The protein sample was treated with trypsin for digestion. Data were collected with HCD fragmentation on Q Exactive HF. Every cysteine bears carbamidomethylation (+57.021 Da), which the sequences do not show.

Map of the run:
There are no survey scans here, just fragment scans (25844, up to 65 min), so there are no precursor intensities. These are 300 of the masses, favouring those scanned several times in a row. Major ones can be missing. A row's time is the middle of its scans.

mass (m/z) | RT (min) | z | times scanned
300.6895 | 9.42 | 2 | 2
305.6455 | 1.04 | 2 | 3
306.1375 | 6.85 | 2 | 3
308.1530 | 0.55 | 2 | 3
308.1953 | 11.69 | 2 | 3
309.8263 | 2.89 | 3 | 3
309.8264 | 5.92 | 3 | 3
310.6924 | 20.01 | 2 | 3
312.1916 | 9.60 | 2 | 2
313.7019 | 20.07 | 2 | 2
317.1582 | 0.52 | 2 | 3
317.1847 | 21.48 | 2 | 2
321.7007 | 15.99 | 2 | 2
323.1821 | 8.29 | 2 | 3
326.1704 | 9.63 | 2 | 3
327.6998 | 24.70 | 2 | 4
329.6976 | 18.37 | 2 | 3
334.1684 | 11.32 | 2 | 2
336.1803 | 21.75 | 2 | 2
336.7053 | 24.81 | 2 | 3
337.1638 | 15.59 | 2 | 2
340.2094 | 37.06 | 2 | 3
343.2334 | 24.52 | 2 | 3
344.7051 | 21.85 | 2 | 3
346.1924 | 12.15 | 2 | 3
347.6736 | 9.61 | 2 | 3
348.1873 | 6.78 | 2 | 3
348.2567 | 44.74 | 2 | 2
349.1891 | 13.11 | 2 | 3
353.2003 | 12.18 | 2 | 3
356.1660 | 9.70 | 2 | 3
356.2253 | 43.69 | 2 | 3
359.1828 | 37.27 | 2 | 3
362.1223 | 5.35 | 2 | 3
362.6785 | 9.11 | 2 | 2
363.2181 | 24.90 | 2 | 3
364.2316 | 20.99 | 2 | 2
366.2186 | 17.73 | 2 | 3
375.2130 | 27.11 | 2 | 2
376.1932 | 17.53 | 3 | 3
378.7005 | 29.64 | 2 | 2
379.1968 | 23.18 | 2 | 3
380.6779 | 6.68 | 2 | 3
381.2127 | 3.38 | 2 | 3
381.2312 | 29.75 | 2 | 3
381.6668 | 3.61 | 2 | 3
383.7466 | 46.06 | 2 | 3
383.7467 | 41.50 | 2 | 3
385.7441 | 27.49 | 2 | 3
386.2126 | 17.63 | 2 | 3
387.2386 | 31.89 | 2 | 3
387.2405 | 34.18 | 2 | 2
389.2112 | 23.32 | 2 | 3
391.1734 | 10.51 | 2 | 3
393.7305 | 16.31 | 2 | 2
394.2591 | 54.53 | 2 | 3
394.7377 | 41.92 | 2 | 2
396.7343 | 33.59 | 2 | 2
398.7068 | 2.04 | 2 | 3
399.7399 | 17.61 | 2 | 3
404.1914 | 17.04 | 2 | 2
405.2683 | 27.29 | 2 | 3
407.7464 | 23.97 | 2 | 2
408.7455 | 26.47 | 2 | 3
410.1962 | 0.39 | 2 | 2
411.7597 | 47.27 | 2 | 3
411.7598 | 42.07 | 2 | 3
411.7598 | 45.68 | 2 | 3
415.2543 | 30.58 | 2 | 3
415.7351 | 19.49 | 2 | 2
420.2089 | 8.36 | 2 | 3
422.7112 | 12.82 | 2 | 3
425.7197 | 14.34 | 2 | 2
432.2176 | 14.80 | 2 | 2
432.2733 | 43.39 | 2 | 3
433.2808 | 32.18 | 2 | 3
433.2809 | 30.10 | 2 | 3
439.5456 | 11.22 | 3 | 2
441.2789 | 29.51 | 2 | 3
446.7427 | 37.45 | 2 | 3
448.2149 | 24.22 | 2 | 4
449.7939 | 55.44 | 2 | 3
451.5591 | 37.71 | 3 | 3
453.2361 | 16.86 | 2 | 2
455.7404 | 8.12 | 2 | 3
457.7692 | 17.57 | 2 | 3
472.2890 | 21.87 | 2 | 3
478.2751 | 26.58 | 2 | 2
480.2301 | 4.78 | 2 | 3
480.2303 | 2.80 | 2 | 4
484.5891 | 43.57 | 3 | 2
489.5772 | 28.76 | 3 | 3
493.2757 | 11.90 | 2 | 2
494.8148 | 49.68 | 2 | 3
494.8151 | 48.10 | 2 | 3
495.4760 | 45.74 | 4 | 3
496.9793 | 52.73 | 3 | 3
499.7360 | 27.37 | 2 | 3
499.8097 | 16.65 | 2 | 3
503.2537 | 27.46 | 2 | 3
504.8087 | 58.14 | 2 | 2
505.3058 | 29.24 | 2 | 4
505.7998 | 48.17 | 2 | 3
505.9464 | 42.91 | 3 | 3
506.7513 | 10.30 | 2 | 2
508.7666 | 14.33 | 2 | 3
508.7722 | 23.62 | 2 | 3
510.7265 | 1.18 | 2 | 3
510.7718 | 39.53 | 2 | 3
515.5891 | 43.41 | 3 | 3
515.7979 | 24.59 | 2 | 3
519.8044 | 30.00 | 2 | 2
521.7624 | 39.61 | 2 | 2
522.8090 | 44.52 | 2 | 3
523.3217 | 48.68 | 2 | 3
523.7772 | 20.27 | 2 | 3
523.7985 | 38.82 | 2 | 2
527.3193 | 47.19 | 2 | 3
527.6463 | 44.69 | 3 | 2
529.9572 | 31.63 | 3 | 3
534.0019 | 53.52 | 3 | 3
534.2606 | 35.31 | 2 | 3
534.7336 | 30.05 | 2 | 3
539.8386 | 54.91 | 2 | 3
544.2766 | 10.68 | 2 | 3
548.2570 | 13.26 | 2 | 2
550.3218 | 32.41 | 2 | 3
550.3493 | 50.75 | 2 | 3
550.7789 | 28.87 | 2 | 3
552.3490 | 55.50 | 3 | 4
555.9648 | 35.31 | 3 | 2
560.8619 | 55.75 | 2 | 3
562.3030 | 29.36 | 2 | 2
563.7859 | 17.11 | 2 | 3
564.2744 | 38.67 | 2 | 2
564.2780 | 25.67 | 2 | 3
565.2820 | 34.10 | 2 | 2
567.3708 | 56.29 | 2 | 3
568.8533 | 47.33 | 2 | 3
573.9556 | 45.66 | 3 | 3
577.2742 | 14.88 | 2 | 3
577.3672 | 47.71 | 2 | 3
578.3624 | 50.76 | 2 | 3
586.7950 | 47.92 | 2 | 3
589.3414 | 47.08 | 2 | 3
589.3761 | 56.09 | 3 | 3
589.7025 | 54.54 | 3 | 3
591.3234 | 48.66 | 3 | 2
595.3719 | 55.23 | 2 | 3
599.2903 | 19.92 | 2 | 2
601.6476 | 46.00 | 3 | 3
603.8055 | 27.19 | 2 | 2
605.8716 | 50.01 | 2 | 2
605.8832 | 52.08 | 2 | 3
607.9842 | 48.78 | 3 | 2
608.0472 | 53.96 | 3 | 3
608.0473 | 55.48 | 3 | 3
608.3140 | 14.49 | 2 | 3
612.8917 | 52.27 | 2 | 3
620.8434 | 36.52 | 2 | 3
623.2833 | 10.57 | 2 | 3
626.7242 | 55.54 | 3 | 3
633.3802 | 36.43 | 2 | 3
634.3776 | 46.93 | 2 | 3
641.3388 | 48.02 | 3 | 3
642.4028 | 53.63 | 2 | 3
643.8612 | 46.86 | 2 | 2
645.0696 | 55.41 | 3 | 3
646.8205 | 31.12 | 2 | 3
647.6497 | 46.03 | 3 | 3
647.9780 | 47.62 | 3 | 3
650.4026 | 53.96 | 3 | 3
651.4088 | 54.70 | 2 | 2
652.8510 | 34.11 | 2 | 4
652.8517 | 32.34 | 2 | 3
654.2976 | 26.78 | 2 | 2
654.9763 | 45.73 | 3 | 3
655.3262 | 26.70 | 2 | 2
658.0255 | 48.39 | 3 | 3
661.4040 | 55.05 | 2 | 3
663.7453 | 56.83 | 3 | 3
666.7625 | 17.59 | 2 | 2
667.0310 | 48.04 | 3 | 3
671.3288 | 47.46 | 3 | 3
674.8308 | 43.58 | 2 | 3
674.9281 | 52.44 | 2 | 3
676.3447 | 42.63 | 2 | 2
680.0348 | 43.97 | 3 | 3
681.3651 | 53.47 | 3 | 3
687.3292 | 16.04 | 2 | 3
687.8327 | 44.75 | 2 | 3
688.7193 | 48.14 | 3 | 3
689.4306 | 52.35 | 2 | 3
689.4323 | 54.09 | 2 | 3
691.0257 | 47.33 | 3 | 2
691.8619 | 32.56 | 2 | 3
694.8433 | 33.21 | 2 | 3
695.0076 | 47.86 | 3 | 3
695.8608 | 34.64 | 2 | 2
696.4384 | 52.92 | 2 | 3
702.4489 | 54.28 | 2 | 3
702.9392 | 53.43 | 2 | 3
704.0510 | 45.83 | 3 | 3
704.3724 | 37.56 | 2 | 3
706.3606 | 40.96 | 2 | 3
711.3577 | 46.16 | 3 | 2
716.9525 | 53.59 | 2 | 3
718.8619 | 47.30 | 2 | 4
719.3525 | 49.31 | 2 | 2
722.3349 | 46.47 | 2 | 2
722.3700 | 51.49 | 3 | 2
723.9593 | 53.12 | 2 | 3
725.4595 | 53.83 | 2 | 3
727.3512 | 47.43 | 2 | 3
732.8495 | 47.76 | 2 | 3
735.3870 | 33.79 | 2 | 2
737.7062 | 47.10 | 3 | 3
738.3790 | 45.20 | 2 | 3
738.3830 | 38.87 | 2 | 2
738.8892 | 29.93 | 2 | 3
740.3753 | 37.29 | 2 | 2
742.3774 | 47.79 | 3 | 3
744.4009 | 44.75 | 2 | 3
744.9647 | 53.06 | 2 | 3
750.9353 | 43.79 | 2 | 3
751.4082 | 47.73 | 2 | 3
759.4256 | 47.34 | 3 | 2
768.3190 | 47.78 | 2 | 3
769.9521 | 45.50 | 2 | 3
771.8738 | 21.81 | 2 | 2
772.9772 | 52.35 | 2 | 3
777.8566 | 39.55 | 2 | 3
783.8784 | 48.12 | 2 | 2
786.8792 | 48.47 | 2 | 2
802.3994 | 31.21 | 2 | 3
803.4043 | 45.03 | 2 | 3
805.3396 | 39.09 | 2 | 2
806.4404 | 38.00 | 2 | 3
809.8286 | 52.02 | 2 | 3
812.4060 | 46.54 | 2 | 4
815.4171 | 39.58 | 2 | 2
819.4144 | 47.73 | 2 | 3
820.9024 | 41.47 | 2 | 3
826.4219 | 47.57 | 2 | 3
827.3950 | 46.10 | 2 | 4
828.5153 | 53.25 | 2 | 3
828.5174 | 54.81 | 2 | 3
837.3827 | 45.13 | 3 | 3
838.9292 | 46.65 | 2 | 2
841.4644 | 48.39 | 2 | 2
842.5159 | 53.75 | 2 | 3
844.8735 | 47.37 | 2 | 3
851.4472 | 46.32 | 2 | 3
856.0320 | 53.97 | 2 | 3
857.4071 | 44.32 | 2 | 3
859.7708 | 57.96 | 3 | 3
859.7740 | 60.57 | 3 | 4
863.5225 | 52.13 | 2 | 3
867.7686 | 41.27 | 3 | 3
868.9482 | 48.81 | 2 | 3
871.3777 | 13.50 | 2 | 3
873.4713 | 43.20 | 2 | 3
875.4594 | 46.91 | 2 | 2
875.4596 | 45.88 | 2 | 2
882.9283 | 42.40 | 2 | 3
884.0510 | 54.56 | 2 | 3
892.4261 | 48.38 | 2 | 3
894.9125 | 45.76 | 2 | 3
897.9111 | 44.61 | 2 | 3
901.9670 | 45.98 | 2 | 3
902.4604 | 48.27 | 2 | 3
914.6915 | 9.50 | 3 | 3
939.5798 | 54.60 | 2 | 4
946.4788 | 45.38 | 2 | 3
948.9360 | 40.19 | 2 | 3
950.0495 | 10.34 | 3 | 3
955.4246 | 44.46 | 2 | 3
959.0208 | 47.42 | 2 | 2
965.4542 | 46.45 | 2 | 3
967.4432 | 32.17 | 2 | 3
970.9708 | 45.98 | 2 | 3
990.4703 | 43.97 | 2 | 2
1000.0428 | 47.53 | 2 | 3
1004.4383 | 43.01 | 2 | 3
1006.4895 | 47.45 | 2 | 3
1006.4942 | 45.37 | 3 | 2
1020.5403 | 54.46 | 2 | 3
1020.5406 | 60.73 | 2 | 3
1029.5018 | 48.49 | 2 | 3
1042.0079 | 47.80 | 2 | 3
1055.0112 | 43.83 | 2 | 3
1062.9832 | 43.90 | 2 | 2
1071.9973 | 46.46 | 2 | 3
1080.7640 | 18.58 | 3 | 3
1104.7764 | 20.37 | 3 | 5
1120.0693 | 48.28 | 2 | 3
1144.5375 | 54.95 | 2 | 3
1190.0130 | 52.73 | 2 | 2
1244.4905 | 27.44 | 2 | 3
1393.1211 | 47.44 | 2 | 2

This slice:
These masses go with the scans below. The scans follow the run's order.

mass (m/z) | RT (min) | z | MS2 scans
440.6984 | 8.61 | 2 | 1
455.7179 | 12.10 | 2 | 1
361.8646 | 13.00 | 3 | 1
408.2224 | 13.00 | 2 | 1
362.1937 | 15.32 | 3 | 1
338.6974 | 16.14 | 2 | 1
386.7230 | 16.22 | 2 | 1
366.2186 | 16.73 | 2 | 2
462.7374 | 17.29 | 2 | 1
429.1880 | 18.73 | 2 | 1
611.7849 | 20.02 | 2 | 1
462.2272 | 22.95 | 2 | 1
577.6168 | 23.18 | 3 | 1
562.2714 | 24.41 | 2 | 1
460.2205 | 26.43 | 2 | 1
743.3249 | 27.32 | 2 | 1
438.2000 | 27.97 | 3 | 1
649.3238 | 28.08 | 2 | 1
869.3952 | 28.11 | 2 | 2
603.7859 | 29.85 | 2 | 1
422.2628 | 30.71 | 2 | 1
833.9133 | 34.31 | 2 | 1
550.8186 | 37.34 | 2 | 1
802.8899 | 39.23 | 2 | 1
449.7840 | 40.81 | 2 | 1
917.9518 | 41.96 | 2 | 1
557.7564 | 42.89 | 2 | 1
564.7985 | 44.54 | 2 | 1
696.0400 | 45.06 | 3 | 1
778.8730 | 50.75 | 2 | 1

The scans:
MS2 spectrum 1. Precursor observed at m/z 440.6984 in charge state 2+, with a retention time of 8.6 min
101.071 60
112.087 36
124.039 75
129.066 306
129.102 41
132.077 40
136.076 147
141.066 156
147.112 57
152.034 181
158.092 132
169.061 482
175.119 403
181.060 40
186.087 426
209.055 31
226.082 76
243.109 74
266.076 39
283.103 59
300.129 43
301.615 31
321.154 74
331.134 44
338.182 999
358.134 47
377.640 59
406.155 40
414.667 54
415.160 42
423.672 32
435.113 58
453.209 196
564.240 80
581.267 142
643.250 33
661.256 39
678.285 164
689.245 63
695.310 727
Interpreted peaks:
ion	m/z
immonium Q	101.07
immonium R-NH3	112.09
immonium Y	136.08
a2	158.09
b2-NH3	169.06
y1	175.12
b2	186.09
int. QN	243.11
b3-NH3	283.10
b3	300.13
y2-NH3	321.15
y2	338.18
int. NQD	358.13
y3	453.21
y4-NH3	564.24
y4	581.27
y5-NH3	678.29
b6-NH3	689.25
y5	695.31
Candidates, best first:
1. GQNQDYR (99%)

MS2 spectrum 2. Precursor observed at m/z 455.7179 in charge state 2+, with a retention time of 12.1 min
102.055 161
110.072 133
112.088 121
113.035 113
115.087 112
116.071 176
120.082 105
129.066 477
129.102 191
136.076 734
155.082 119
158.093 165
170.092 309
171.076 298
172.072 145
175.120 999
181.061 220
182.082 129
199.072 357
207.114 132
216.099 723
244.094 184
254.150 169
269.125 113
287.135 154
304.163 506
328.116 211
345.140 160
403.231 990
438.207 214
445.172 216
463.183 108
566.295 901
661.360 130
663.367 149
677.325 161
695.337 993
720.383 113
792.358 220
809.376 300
Interpreted peaks:
ion	m/z
immonium E	102.06
immonium R-NH3	112.09
immonium Y	136.08
y1-NH3	158.09
y1	175.12
b2-NH3	199.07
b2	216.10
int. NE	244.09
y2-NH3	287.14
y2	304.16
b3-NH3	328.12
b3	345.14
y3	403.23
y4	566.30
y5-H2O	677.33
y5	695.34
y6-NH3	792.36
y6	809.38
Candidates, best first:
1. TNEYVER (99%)

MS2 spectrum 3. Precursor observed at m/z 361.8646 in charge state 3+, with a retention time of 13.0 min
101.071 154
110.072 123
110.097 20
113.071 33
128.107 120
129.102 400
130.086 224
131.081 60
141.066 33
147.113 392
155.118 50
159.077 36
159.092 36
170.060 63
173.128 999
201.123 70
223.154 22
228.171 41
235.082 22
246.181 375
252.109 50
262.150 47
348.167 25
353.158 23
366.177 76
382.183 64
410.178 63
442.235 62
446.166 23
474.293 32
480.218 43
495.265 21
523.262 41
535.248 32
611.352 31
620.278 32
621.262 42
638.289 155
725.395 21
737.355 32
Interpreted peaks:
ion	m/z
immonium H	110.07
y1-H2O	129.10
y1-NH3	130.09
int. GT-CO	131.08
int. GT-H2O	141.07
y1	147.11
int. GT	159.08
a2	173.13
b2	201.12
y2-H2O	228.17
y2	246.18
int. NH	252.11
int. TNH	353.16
int. HID	366.18
int. GTNH	410.18
y8++	442.24
y4	474.29
int. NHID	480.22
y5	611.35
y6	725.40
Candidates, best first:
1. TVGTNHIDVK (99%)

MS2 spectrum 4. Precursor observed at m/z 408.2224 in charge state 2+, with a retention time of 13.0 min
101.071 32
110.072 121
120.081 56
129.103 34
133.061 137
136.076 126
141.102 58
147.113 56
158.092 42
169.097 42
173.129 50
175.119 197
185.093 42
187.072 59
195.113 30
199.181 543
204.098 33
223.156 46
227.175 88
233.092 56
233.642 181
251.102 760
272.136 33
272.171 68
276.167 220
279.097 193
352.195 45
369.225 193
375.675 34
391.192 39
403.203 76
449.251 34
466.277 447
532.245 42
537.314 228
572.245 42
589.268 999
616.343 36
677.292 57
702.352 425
Interpreted peaks:
ion	m/z
y1-NH3	158.09
y1	175.12
int. GE	187.07
a2	199.18
b2	227.18
y2-NH3	272.14
y3	403.20
y4	532.25
y5-NH3	572.25
y5	589.27
y6	702.35
Candidates, best first:
1. ILGENNR (99%)

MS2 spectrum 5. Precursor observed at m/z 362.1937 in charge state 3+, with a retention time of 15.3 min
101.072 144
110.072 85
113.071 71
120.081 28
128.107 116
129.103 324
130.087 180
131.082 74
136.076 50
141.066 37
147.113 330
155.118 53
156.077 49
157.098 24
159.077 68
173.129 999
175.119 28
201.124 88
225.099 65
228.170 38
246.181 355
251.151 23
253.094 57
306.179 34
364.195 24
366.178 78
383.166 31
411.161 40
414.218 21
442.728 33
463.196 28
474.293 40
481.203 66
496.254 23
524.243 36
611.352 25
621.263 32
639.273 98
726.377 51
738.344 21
Relative to scan 3, the neutral mass is about 0.99 Da heavier. The peaks in common include scan 3's b2, y1, y2, y4 and y5. Shifted by that mass, divided by the ion's charge: that scan's y6 to 726.38, y8++ to 442.73.
Interpreted peaks:
ion	m/z
immonium H	110.07
y1-H2O	129.10
y1-NH3	130.09
int. GT-CO	131.08
int. GT-H2O	141.07
y1	147.11
int. VG	157.10
int. GT	159.08
a2	173.13
b2	201.12
int. N(deam)H-CO	225.10
y2-H2O	228.17
y2	246.18
int. HI	251.15
int. N(deam)H	253.09
y5++	306.18
int. N(deam)HI	366.18
int. GTN(deam)H	411.16
y7++	414.22
y8++	442.73
y4	474.29
int. N(deam)HID	481.20
y5	611.35
y6	726.38
Candidates, best first:
1. TVGTN(deam)HIDVK (99%)

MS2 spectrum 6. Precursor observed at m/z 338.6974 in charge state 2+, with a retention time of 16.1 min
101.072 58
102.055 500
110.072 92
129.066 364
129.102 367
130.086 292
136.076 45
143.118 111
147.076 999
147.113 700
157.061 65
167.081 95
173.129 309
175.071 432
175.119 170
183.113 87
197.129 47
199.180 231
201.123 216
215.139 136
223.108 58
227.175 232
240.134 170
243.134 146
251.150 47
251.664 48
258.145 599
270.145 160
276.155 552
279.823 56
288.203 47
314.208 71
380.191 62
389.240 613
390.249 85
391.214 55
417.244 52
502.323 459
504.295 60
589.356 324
Interpreted peaks: none made
Candidates, best first: no confident match

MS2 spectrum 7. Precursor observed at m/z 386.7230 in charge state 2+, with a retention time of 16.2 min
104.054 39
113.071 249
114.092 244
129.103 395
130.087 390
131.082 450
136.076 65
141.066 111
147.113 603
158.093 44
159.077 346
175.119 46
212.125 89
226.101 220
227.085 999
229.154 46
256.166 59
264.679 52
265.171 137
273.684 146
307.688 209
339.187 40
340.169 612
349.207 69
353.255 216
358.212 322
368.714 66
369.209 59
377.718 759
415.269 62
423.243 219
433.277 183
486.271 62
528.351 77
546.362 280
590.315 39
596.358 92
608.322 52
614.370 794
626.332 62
Interpreted peaks: none made
Candidates, best first: not identified

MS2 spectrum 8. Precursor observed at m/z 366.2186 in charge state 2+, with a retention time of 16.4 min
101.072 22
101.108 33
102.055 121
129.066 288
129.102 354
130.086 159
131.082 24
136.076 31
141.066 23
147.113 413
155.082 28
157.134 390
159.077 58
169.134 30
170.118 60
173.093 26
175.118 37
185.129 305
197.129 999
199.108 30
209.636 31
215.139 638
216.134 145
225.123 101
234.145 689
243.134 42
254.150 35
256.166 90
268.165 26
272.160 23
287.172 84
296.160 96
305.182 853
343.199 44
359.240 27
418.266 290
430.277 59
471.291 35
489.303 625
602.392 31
Interpreted peaks:
ion	m/z
immonium K	101.11
a1	102.06
y1-H2O	129.10
y1-NH3	130.09
int. AS-CO	131.08
int. AS-H2O	141.07
y1	147.11
int. IA-CO	157.13
int. AS	159.08
int. IA	185.13
y4++	209.64
a2	215.14
y2-H2O	216.13
b2-H2O	225.12
y2	234.15
b2	243.13
int. LAS-H2O	254.15
int. ALA	256.17
int. LAS	272.16
y3-H2O	287.17
b3-H2O	296.16
y3	305.18
int. ALAS	343.20
y4	418.27
y5-H2O	471.29
y5	489.30
y6	602.39
Candidates, best first:
1. EIALASK (99%)

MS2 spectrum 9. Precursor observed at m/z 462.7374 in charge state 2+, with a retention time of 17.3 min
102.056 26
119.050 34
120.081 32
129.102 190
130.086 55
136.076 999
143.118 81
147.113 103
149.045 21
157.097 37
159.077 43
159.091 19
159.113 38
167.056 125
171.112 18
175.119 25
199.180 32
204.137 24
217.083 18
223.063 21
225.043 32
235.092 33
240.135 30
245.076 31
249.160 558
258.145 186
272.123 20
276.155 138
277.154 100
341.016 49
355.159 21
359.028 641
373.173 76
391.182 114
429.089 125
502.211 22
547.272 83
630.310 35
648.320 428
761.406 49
Interpreted peaks:
ion	m/z
immonium E	102.06
y1-H2O	129.10
y1-NH3	130.09
immonium Y	136.08
y1	147.11
int. GV	157.10
int. TG	159.08
int. DE-CO	217.08
int. DE	245.08
a2	249.16
y2-H2O	258.15
int. GVD	272.12
y2	276.16
b2	277.15
y3-H2O	373.17
y3	391.18
y5	547.27
y6-H2O	630.31
y6	648.32
y7	761.41
Candidates, best first:
1. YITGVDEK (99%)

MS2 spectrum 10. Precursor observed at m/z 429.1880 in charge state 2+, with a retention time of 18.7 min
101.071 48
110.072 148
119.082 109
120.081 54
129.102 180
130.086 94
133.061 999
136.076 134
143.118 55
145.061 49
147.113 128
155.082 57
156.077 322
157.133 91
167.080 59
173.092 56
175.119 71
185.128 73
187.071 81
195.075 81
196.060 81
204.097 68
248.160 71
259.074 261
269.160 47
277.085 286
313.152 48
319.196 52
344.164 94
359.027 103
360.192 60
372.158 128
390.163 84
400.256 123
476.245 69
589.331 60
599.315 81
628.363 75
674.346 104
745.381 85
Interpreted peaks:
ion	m/z
y1	133.06
immonium Y	136.08
int. TA-H2O	155.08
int. TA	173.09
y2-NH3	187.07
y2	204.10
b2-H2O	259.07
b2	277.09
b3-H2O	372.16
b3	390.16
Candidates, best first:
1. EM(ox)IYTAN (98%)

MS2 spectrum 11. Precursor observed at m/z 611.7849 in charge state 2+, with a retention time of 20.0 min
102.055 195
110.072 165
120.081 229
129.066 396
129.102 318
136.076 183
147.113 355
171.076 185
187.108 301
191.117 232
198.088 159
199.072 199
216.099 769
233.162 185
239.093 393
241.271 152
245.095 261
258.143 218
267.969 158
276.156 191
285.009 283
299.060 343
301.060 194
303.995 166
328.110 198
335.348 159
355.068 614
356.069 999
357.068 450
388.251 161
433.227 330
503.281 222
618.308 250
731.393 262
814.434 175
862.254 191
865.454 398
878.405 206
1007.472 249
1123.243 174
Interpreted peaks:
ion	m/z
immonium E	102.06
y1-H2O	129.10
y1	147.11
b2-H2O	198.09
b2-NH3	199.07
b2	216.10
y2-H2O	258.14
y2	276.16
b3-NH3	328.11
y4	503.28
y5	618.31
y6	731.39
y7-CH4SO	814.43
y8	1007.47
Candidates, best first:
1. TNEM(ox)IDNLEK (99%)

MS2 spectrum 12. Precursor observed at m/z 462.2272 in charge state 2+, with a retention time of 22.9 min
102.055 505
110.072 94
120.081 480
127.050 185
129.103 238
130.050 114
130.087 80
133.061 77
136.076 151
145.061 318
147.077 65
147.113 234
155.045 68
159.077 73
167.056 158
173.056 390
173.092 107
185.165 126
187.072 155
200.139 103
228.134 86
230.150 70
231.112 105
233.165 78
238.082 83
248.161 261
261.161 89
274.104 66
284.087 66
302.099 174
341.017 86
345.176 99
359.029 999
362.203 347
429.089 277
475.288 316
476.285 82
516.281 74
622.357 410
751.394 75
Interpreted peaks:
ion	m/z
immonium E	102.06
immonium F	120.08
y1-H2O	129.10
y1-NH3	130.09
a2	145.06
y1	147.11
b2-H2O	155.05
int. GE-CO	159.08
b2	173.06
int. GE	187.07
int. LN-CO	200.14
int. LN	228.13
y2-H2O	230.15
int. FL-CO	233.17
y2	248.16
int. FL	261.16
a3	274.10
b3-H2O	284.09
b3	302.10
y3-NH3	345.18
y3	362.20
y4	475.29
y5	622.36
y6	751.39
Candidates, best first:
1. DGEFLNTK (99%)

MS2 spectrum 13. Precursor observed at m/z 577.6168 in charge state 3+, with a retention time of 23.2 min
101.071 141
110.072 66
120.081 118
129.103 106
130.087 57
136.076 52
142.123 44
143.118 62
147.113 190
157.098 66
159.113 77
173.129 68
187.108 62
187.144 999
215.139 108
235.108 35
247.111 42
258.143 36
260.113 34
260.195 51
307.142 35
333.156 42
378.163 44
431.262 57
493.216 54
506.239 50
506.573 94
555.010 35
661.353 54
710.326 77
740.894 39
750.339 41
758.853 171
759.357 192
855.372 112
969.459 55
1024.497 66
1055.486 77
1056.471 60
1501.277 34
Interpreted peaks:
ion	m/z
immonium H	110.07
immonium F	120.08
y1-H2O	129.10
y1-NH3	130.09
y1	147.11
a2	187.14
b2	215.14
y2	260.20
y4	431.26
int. PSNGH	493.22
y14+++	506.24
y6	661.35
y13++	710.33
y14-NH3++	750.34
y14++	758.85
y14++ M+1	759.36
b9	969.46
y9	1024.50
Candidates, best first:
1. TIPSNGHFDTTEGNIK (99%)

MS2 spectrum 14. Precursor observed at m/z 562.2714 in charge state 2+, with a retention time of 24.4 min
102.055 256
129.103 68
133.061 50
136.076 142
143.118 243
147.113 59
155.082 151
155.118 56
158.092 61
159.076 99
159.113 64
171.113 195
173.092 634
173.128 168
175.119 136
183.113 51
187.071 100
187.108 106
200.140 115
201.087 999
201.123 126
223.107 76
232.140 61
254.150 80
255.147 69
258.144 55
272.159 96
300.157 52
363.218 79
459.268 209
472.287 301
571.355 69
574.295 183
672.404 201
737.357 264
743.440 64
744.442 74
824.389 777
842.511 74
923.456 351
Interpreted peaks:
ion	m/z
immonium E	102.06
immonium Y	136.08
int. LG-CO	143.12
y1-NH3	158.09
int. VS-CO	159.11
int. LG	171.11
a2	173.09
y1	175.12
int. VS	187.11
b2	201.09
y2	232.14
a3	272.16
b3	300.16
y4	459.27
y5	574.30
y6	737.36
y7	824.39
y8	923.46
Candidates, best first:
1. AEVSYDNLGR (99%)

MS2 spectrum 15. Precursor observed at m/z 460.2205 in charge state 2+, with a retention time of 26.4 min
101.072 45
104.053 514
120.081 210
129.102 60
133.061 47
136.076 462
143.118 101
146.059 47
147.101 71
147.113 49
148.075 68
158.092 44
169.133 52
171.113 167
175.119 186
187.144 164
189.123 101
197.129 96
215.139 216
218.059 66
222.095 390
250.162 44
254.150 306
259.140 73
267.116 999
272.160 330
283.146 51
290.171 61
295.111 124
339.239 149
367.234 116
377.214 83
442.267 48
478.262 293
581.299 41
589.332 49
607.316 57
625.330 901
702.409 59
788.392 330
Interpreted peaks:
ion	m/z
immonium M	104.05
immonium F	120.08
immonium Y	136.08
y1-NH3	158.09
y1	175.12
y2-NH3	259.14
a2	267.12
b2	295.11
y3	377.21
y4	478.26
y5-H2O	607.32
y5	625.33
y6	788.39
Candidates, best first:
1. MYFTTTR (99%)

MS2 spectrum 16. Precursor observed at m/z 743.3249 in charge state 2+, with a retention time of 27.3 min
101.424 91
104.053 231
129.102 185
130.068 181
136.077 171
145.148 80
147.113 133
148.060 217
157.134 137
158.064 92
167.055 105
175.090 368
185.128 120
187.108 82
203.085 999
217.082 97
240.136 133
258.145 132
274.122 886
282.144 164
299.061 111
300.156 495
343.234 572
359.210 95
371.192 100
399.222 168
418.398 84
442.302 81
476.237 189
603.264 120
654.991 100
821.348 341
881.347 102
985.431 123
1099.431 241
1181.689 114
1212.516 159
Interpreted peaks:
ion	m/z
immonium M	104.05
immonium Y	136.08
y1	148.06
int. AL-CO	157.13
a2	175.09
int. AL	185.13
b2	203.09
int. SE	217.08
int. EK-H2O	240.14
int. EK	258.15
b3	274.12
int. ALD	300.16
int. AALD	371.19
y4	476.24
y7	821.35
y9	1099.43
y10	1212.52
Candidates, best first:
1. MAALDYSEEKEAE (99%)

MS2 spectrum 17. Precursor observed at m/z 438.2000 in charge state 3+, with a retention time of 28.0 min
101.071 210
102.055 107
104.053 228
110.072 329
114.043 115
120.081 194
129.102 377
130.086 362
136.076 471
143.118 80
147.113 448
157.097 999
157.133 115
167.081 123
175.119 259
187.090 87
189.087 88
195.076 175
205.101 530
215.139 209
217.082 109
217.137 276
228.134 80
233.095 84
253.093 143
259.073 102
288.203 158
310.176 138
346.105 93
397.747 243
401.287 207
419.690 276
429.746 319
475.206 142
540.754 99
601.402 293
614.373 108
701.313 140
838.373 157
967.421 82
Interpreted peaks:
ion	m/z
immonium E	102.06
immonium M	104.05
immonium H	110.07
immonium F	120.08
y1-H2O	129.10
y1-NH3	130.09
immonium Y	136.08
y1	147.11
a2	205.10
b2	233.10
int. HD	253.09
y2	310.18
y6++	419.69
y7-H2O++	475.21
y8++	540.75
y5	701.31
y6	838.37
y7	967.42
Candidates, best first:
1. TMLEHDEFYK (99%)

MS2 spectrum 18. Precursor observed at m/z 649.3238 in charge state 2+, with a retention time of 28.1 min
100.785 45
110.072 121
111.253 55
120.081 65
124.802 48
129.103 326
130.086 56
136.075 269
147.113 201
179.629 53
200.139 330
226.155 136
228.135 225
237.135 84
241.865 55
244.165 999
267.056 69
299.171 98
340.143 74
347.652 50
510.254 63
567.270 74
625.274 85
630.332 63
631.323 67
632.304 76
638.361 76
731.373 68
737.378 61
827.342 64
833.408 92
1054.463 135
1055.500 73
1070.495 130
Interpreted peaks:
ion	m/z
immonium H	110.07
y1-H2O	129.10
y1-NH3	130.09
y1	147.11
a2	200.14
y2-H2O	226.16
b2	228.14
int. HV	237.14
y2	244.17
b3	299.17
int. AMH	340.14
b5	567.27
y6	632.30
y7	731.37
b7	737.38
b10	1054.46
y10	1070.50
Candidates, best first:
1. NIAMHVAAMDPK (99%)

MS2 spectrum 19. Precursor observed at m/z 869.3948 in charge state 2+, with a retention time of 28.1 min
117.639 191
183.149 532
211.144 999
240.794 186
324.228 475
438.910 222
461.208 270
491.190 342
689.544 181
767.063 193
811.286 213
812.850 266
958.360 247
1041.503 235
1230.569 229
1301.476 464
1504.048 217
Interpreted peaks:
ion	m/z
a2	183.15
b2	211.14
b3	324.23
y4	491.19
y16++	812.85
y9	958.36
b13-NH3	1230.57
y13	1301.48
Candidates, best first:
1. IPIINGGDGSGEHPSQC (90%)

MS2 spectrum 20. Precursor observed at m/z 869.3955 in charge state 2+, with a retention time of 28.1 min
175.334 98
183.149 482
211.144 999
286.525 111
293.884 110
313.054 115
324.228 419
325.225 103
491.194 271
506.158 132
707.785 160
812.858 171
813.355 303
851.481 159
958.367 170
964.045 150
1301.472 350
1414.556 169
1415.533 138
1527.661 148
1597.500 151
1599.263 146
The same precursor as scan 19 and at about the same time. Shared peaks include that scan's b2, b3, y4, y9, y13 and y16++.
Interpreted peaks:
ion	m/z
a2	183.15
b2	211.14
b3	324.23
y4	491.19
y14++	707.79
y16++	812.86
y16++ M+1	813.36
y9	958.37
y13	1301.47
y14	1414.56
y15	1527.66
Candidates, best first:
1. IPIINGGDGSGEHPSQC (90%)

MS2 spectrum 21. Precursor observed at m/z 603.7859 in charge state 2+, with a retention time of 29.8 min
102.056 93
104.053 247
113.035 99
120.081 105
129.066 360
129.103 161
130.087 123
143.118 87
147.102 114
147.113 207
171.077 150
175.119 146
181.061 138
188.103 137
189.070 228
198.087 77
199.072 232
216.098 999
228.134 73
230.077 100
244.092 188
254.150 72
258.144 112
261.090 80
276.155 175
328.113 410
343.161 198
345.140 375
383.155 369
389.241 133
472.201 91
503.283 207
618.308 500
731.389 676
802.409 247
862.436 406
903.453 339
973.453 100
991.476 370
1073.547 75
Against scan 11, this peptide measures about 16.00 Da lighter. Shared peaks include scan 11's b2, y1, y2, y4, y5 and y6. Shifted by that mass: scan 11's y8 to 991.48.
Interpreted peaks:
ion	m/z
immonium E	102.06
immonium M	104.05
y1-H2O	129.10
y1-NH3	130.09
y1	147.11
a2	188.10
b2-H2O	198.09
b2-NH3	199.07
b2	216.10
int. NL	228.13
int. DN	230.08
int. NE	244.09
y2-H2O	258.14
int. EM	261.09
y2	276.16
b3-NH3	328.11
int. IDN	343.16
b3	345.14
y3	389.24
int. DNLE	472.20
y4	503.28
y5	618.31
y6	731.39
y7	862.44
y8	991.48
Candidates, best first:
1. TNEMIDNLEK (99%)

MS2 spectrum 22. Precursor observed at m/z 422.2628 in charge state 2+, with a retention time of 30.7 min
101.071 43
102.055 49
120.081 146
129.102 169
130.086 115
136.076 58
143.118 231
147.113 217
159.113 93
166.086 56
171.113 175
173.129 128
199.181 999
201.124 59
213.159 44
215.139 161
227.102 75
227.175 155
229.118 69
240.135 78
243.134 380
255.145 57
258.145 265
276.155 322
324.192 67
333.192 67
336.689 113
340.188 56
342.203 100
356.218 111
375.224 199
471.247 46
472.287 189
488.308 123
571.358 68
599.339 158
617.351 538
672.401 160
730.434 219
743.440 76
Interpreted peaks:
ion	m/z
immonium E	102.06
y1-H2O	129.10
y1-NH3	130.09
y1	147.11
a2	199.18
int. VE-CO	201.12
int. LV	213.16
int. IE-CO	215.14
b2	227.18
int. VE	229.12
int. IE	243.13
y2-H2O	258.15
y2	276.16
int. ELV-H2O	324.19
int. ELV	342.20
b3	356.22
y3	375.22
int. ELVE	471.25
y4	488.31
y5-H2O	599.34
y5	617.35
y6	730.43
Candidates, best first:
1. LIELVEK (99%)

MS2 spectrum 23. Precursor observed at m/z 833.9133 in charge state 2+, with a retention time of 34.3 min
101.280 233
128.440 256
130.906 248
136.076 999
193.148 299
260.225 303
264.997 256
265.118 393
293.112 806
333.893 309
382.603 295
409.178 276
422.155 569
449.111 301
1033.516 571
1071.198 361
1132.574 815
Interpreted peaks:
ion	m/z
immonium Y	136.08
a2	265.12
b2	293.11
b3	422.16
y9	1033.52
y10	1132.57
Candidates, best first:
1. YEELVEIQTQTGEK (90%)

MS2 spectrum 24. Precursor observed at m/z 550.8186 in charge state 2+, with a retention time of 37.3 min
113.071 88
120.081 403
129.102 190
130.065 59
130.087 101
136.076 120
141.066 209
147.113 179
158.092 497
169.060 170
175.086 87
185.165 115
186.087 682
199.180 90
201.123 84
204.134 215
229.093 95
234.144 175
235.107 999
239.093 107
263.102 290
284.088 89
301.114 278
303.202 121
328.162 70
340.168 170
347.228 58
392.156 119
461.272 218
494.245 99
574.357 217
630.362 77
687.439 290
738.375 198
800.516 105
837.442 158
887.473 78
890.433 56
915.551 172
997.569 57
Interpreted peaks:
ion	m/z
y1-H2O	129.10
y1-NH3	130.09
y1	147.11
a2	158.09
b2-NH3	169.06
b2	186.09
int. IS	201.12
y2	204.13
b3-NH3	284.09
b3	301.11
y3	303.20
y5	461.27
y6	574.36
y7	687.44
y8	800.52
y9	915.55
Candidates, best first:
1. NADILISAVGK (99%)

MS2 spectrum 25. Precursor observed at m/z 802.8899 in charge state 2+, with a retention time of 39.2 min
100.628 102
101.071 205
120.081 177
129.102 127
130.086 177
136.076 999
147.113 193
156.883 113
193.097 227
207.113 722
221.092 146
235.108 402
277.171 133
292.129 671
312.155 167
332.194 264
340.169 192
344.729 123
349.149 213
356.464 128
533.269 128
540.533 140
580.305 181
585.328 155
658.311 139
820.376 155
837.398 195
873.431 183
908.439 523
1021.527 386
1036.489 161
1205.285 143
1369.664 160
Interpreted peaks:
ion	m/z
immonium Q	101.07
immonium F	120.08
y1-H2O	129.10
y1-NH3	130.09
immonium Y	136.08
y1	147.11
int. YG-CO	193.10
a2	207.11
int. YG	221.09
b2	235.11
b3	292.13
y3	332.19
int. GYQ	349.15
y5	580.31
y7-NH3	820.38
y7	837.40
y8	908.44
y9	1021.53
y12	1369.66
Candidates, best first:
1. AYGYQIAQETFGQK at M+1 (99%)

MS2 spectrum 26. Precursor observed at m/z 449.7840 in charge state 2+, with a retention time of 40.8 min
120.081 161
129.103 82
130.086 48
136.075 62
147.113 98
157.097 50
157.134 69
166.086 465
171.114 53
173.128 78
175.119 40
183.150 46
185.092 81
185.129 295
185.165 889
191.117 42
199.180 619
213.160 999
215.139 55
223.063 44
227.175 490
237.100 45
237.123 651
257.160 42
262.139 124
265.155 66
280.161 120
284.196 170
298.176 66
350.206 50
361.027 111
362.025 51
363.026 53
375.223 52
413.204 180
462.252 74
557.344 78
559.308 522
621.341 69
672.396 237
Interpreted peaks:
ion	m/z
y1-H2O	129.10
y1-NH3	130.09
y1	147.11
a2	199.18
b2	227.18
y2	262.14
y5++	280.16
int. IPS	298.18
y3	375.22
int. PSLD	413.20
y4	462.25
y5	559.31
y6	672.40
Candidates, best first:
1. LLIPSLDK (99%)

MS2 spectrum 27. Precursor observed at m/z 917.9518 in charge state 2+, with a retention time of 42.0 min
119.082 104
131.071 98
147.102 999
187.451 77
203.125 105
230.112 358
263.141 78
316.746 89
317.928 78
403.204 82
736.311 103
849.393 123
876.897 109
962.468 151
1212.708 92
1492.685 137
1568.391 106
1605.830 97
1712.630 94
Interpreted peaks: none made
Candidates, best first: no peptide assigned

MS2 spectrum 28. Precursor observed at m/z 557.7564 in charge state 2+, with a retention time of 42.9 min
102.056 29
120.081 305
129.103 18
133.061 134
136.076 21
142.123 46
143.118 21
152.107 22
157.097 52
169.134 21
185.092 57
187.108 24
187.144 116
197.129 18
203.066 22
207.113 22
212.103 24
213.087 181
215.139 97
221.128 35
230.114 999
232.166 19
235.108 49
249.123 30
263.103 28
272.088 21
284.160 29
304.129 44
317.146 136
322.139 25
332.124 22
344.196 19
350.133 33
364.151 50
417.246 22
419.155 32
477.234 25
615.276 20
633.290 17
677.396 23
Interpreted peaks:
ion	m/z
immonium F	120.08
y1	133.06
int. SP-CO	157.10
int. SP	185.09
a2	187.14
b2-H2O	197.13
int. DS	203.07
int. SF-CO	207.11
y2-H2O	212.10
y2-NH3	213.09
b2	215.14
int. TF-CO	221.13
y2	230.11
int. SF	235.11
int. TF	249.12
int. FD	263.10
int. SSF-H2O	304.13
y3	317.15
int. SSF	322.14
int. FDS-H2O	332.12
b3-H2O	344.20
int. FDS	350.13
int. TFD	364.15
b4	477.23
b6-H2O	633.29
Candidates, best first:
1. LTFDSSFSPN (99%)

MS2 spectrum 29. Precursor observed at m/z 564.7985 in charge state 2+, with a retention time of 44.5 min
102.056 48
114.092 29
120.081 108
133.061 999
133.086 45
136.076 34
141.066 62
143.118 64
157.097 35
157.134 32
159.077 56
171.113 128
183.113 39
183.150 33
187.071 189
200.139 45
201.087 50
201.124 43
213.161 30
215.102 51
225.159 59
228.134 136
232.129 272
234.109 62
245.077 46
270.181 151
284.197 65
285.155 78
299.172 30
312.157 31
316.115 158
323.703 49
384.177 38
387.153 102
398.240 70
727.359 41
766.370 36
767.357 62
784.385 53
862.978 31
Interpreted peaks:
ion	m/z
immonium E	102.06
y1	133.06
int. IG-CO	143.12
a2	159.08
int. IG	171.11
b2	187.07
int. LN-CO	200.14
int. EA	201.09
int. LV	213.16
y2-NH3	215.10
int. LN	228.13
y2	232.13
int. DE	245.08
int. GLV	270.18
int. IGL	284.20
int. NIG	285.16
int. ALN	299.17
b3	316.12
b4	387.15
int. LNIG	398.24
b7	727.36
b8-H2O	766.37
b8-NH3	767.36
b8	784.39
Candidates, best first:
1. ADEALNIGLVN (99%)

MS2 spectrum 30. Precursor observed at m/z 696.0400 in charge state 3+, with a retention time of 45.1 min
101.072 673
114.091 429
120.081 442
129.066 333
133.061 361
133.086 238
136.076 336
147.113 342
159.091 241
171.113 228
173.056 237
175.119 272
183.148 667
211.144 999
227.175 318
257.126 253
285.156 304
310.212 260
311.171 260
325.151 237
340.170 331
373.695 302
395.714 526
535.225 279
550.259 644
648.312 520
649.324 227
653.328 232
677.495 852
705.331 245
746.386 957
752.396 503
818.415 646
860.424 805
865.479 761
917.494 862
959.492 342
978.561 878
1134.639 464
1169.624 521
Interpreted peaks:
ion	m/z
y1	147.11
immonium W	159.09
b2	171.11
int. VNA	285.16
int. IVP	310.21
int. VNP	311.17
y6++	373.70
int. PGHNE	535.23
y4	550.26
int. PGHNEI	648.31
y5	649.32
b7	705.33
y6	746.39
b8	818.42
y7	860.42
b9	917.49
y8	959.49
y10	1169.62
Candidates, best first:
1. VAPGHNEIVPLVNPVNAW(diox)K (85%)

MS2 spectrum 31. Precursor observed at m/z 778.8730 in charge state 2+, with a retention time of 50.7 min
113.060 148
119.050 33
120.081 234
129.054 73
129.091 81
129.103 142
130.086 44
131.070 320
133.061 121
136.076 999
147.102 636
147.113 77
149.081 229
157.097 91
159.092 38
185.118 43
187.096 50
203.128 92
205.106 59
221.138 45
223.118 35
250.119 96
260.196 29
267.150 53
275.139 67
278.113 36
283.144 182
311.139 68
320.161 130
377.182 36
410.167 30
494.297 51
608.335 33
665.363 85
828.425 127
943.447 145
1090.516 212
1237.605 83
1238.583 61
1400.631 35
Interpreted peaks:
ion	m/z
immonium F	120.08
a2	129.10
y1-NH3	130.09
immonium Y	136.08
y1	147.11
b2	157.10
y2	260.20
int. YF-CO	283.14
int. YF	311.14
b3	320.16
int. FFD	410.17
y4	494.30
y5	608.34
y6	665.36
y7	828.43
y8	943.45
y9	1090.52
Candidates, best first:
1. GVYFFDYGNSFLK (99%)

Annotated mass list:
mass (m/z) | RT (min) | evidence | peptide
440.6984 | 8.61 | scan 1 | GQNQDYR
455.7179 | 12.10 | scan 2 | TNEYVER
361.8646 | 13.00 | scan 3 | TVGTNHIDVK
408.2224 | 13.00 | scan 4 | ILGENNR
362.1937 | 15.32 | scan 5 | TVGTN(deam)HIDVK
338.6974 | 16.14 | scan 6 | unassigned
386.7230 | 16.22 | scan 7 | unassigned
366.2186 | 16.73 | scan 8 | EIALASK
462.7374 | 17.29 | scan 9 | YITGVDEK
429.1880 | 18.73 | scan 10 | EM(ox)IYTAN
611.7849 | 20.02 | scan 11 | TNEM(ox)IDNLEK
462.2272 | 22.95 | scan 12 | DGEFLNTK
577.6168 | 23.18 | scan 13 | TIPSNGHFDTTEGNIK
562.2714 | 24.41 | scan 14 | AEVSYDNLGR
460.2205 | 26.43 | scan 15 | MYFTTTR
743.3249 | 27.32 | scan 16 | MAALDYSEEKEAE
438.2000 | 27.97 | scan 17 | TMLEHDEFYK
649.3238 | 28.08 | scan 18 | NIAMHVAAMDPK
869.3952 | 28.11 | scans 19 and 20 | IPIINGGDGSGEHPSQC
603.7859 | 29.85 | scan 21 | TNEMIDNLEK
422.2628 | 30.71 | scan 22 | LIELVEK
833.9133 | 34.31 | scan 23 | YEELVEIQTQTGEK
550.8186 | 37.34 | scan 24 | NADILISAVGK
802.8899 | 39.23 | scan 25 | AYGYQIAQETFGQK at M+1
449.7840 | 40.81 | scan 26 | LLIPSLDK
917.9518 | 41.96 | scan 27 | unassigned
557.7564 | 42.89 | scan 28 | LTFDSSFSPN
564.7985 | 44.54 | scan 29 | ADEALNIGLVN
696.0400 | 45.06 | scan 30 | VAPGHNEIVPLVNPVNAW(diox)K
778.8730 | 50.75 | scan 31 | GVYFFDYGNSFLK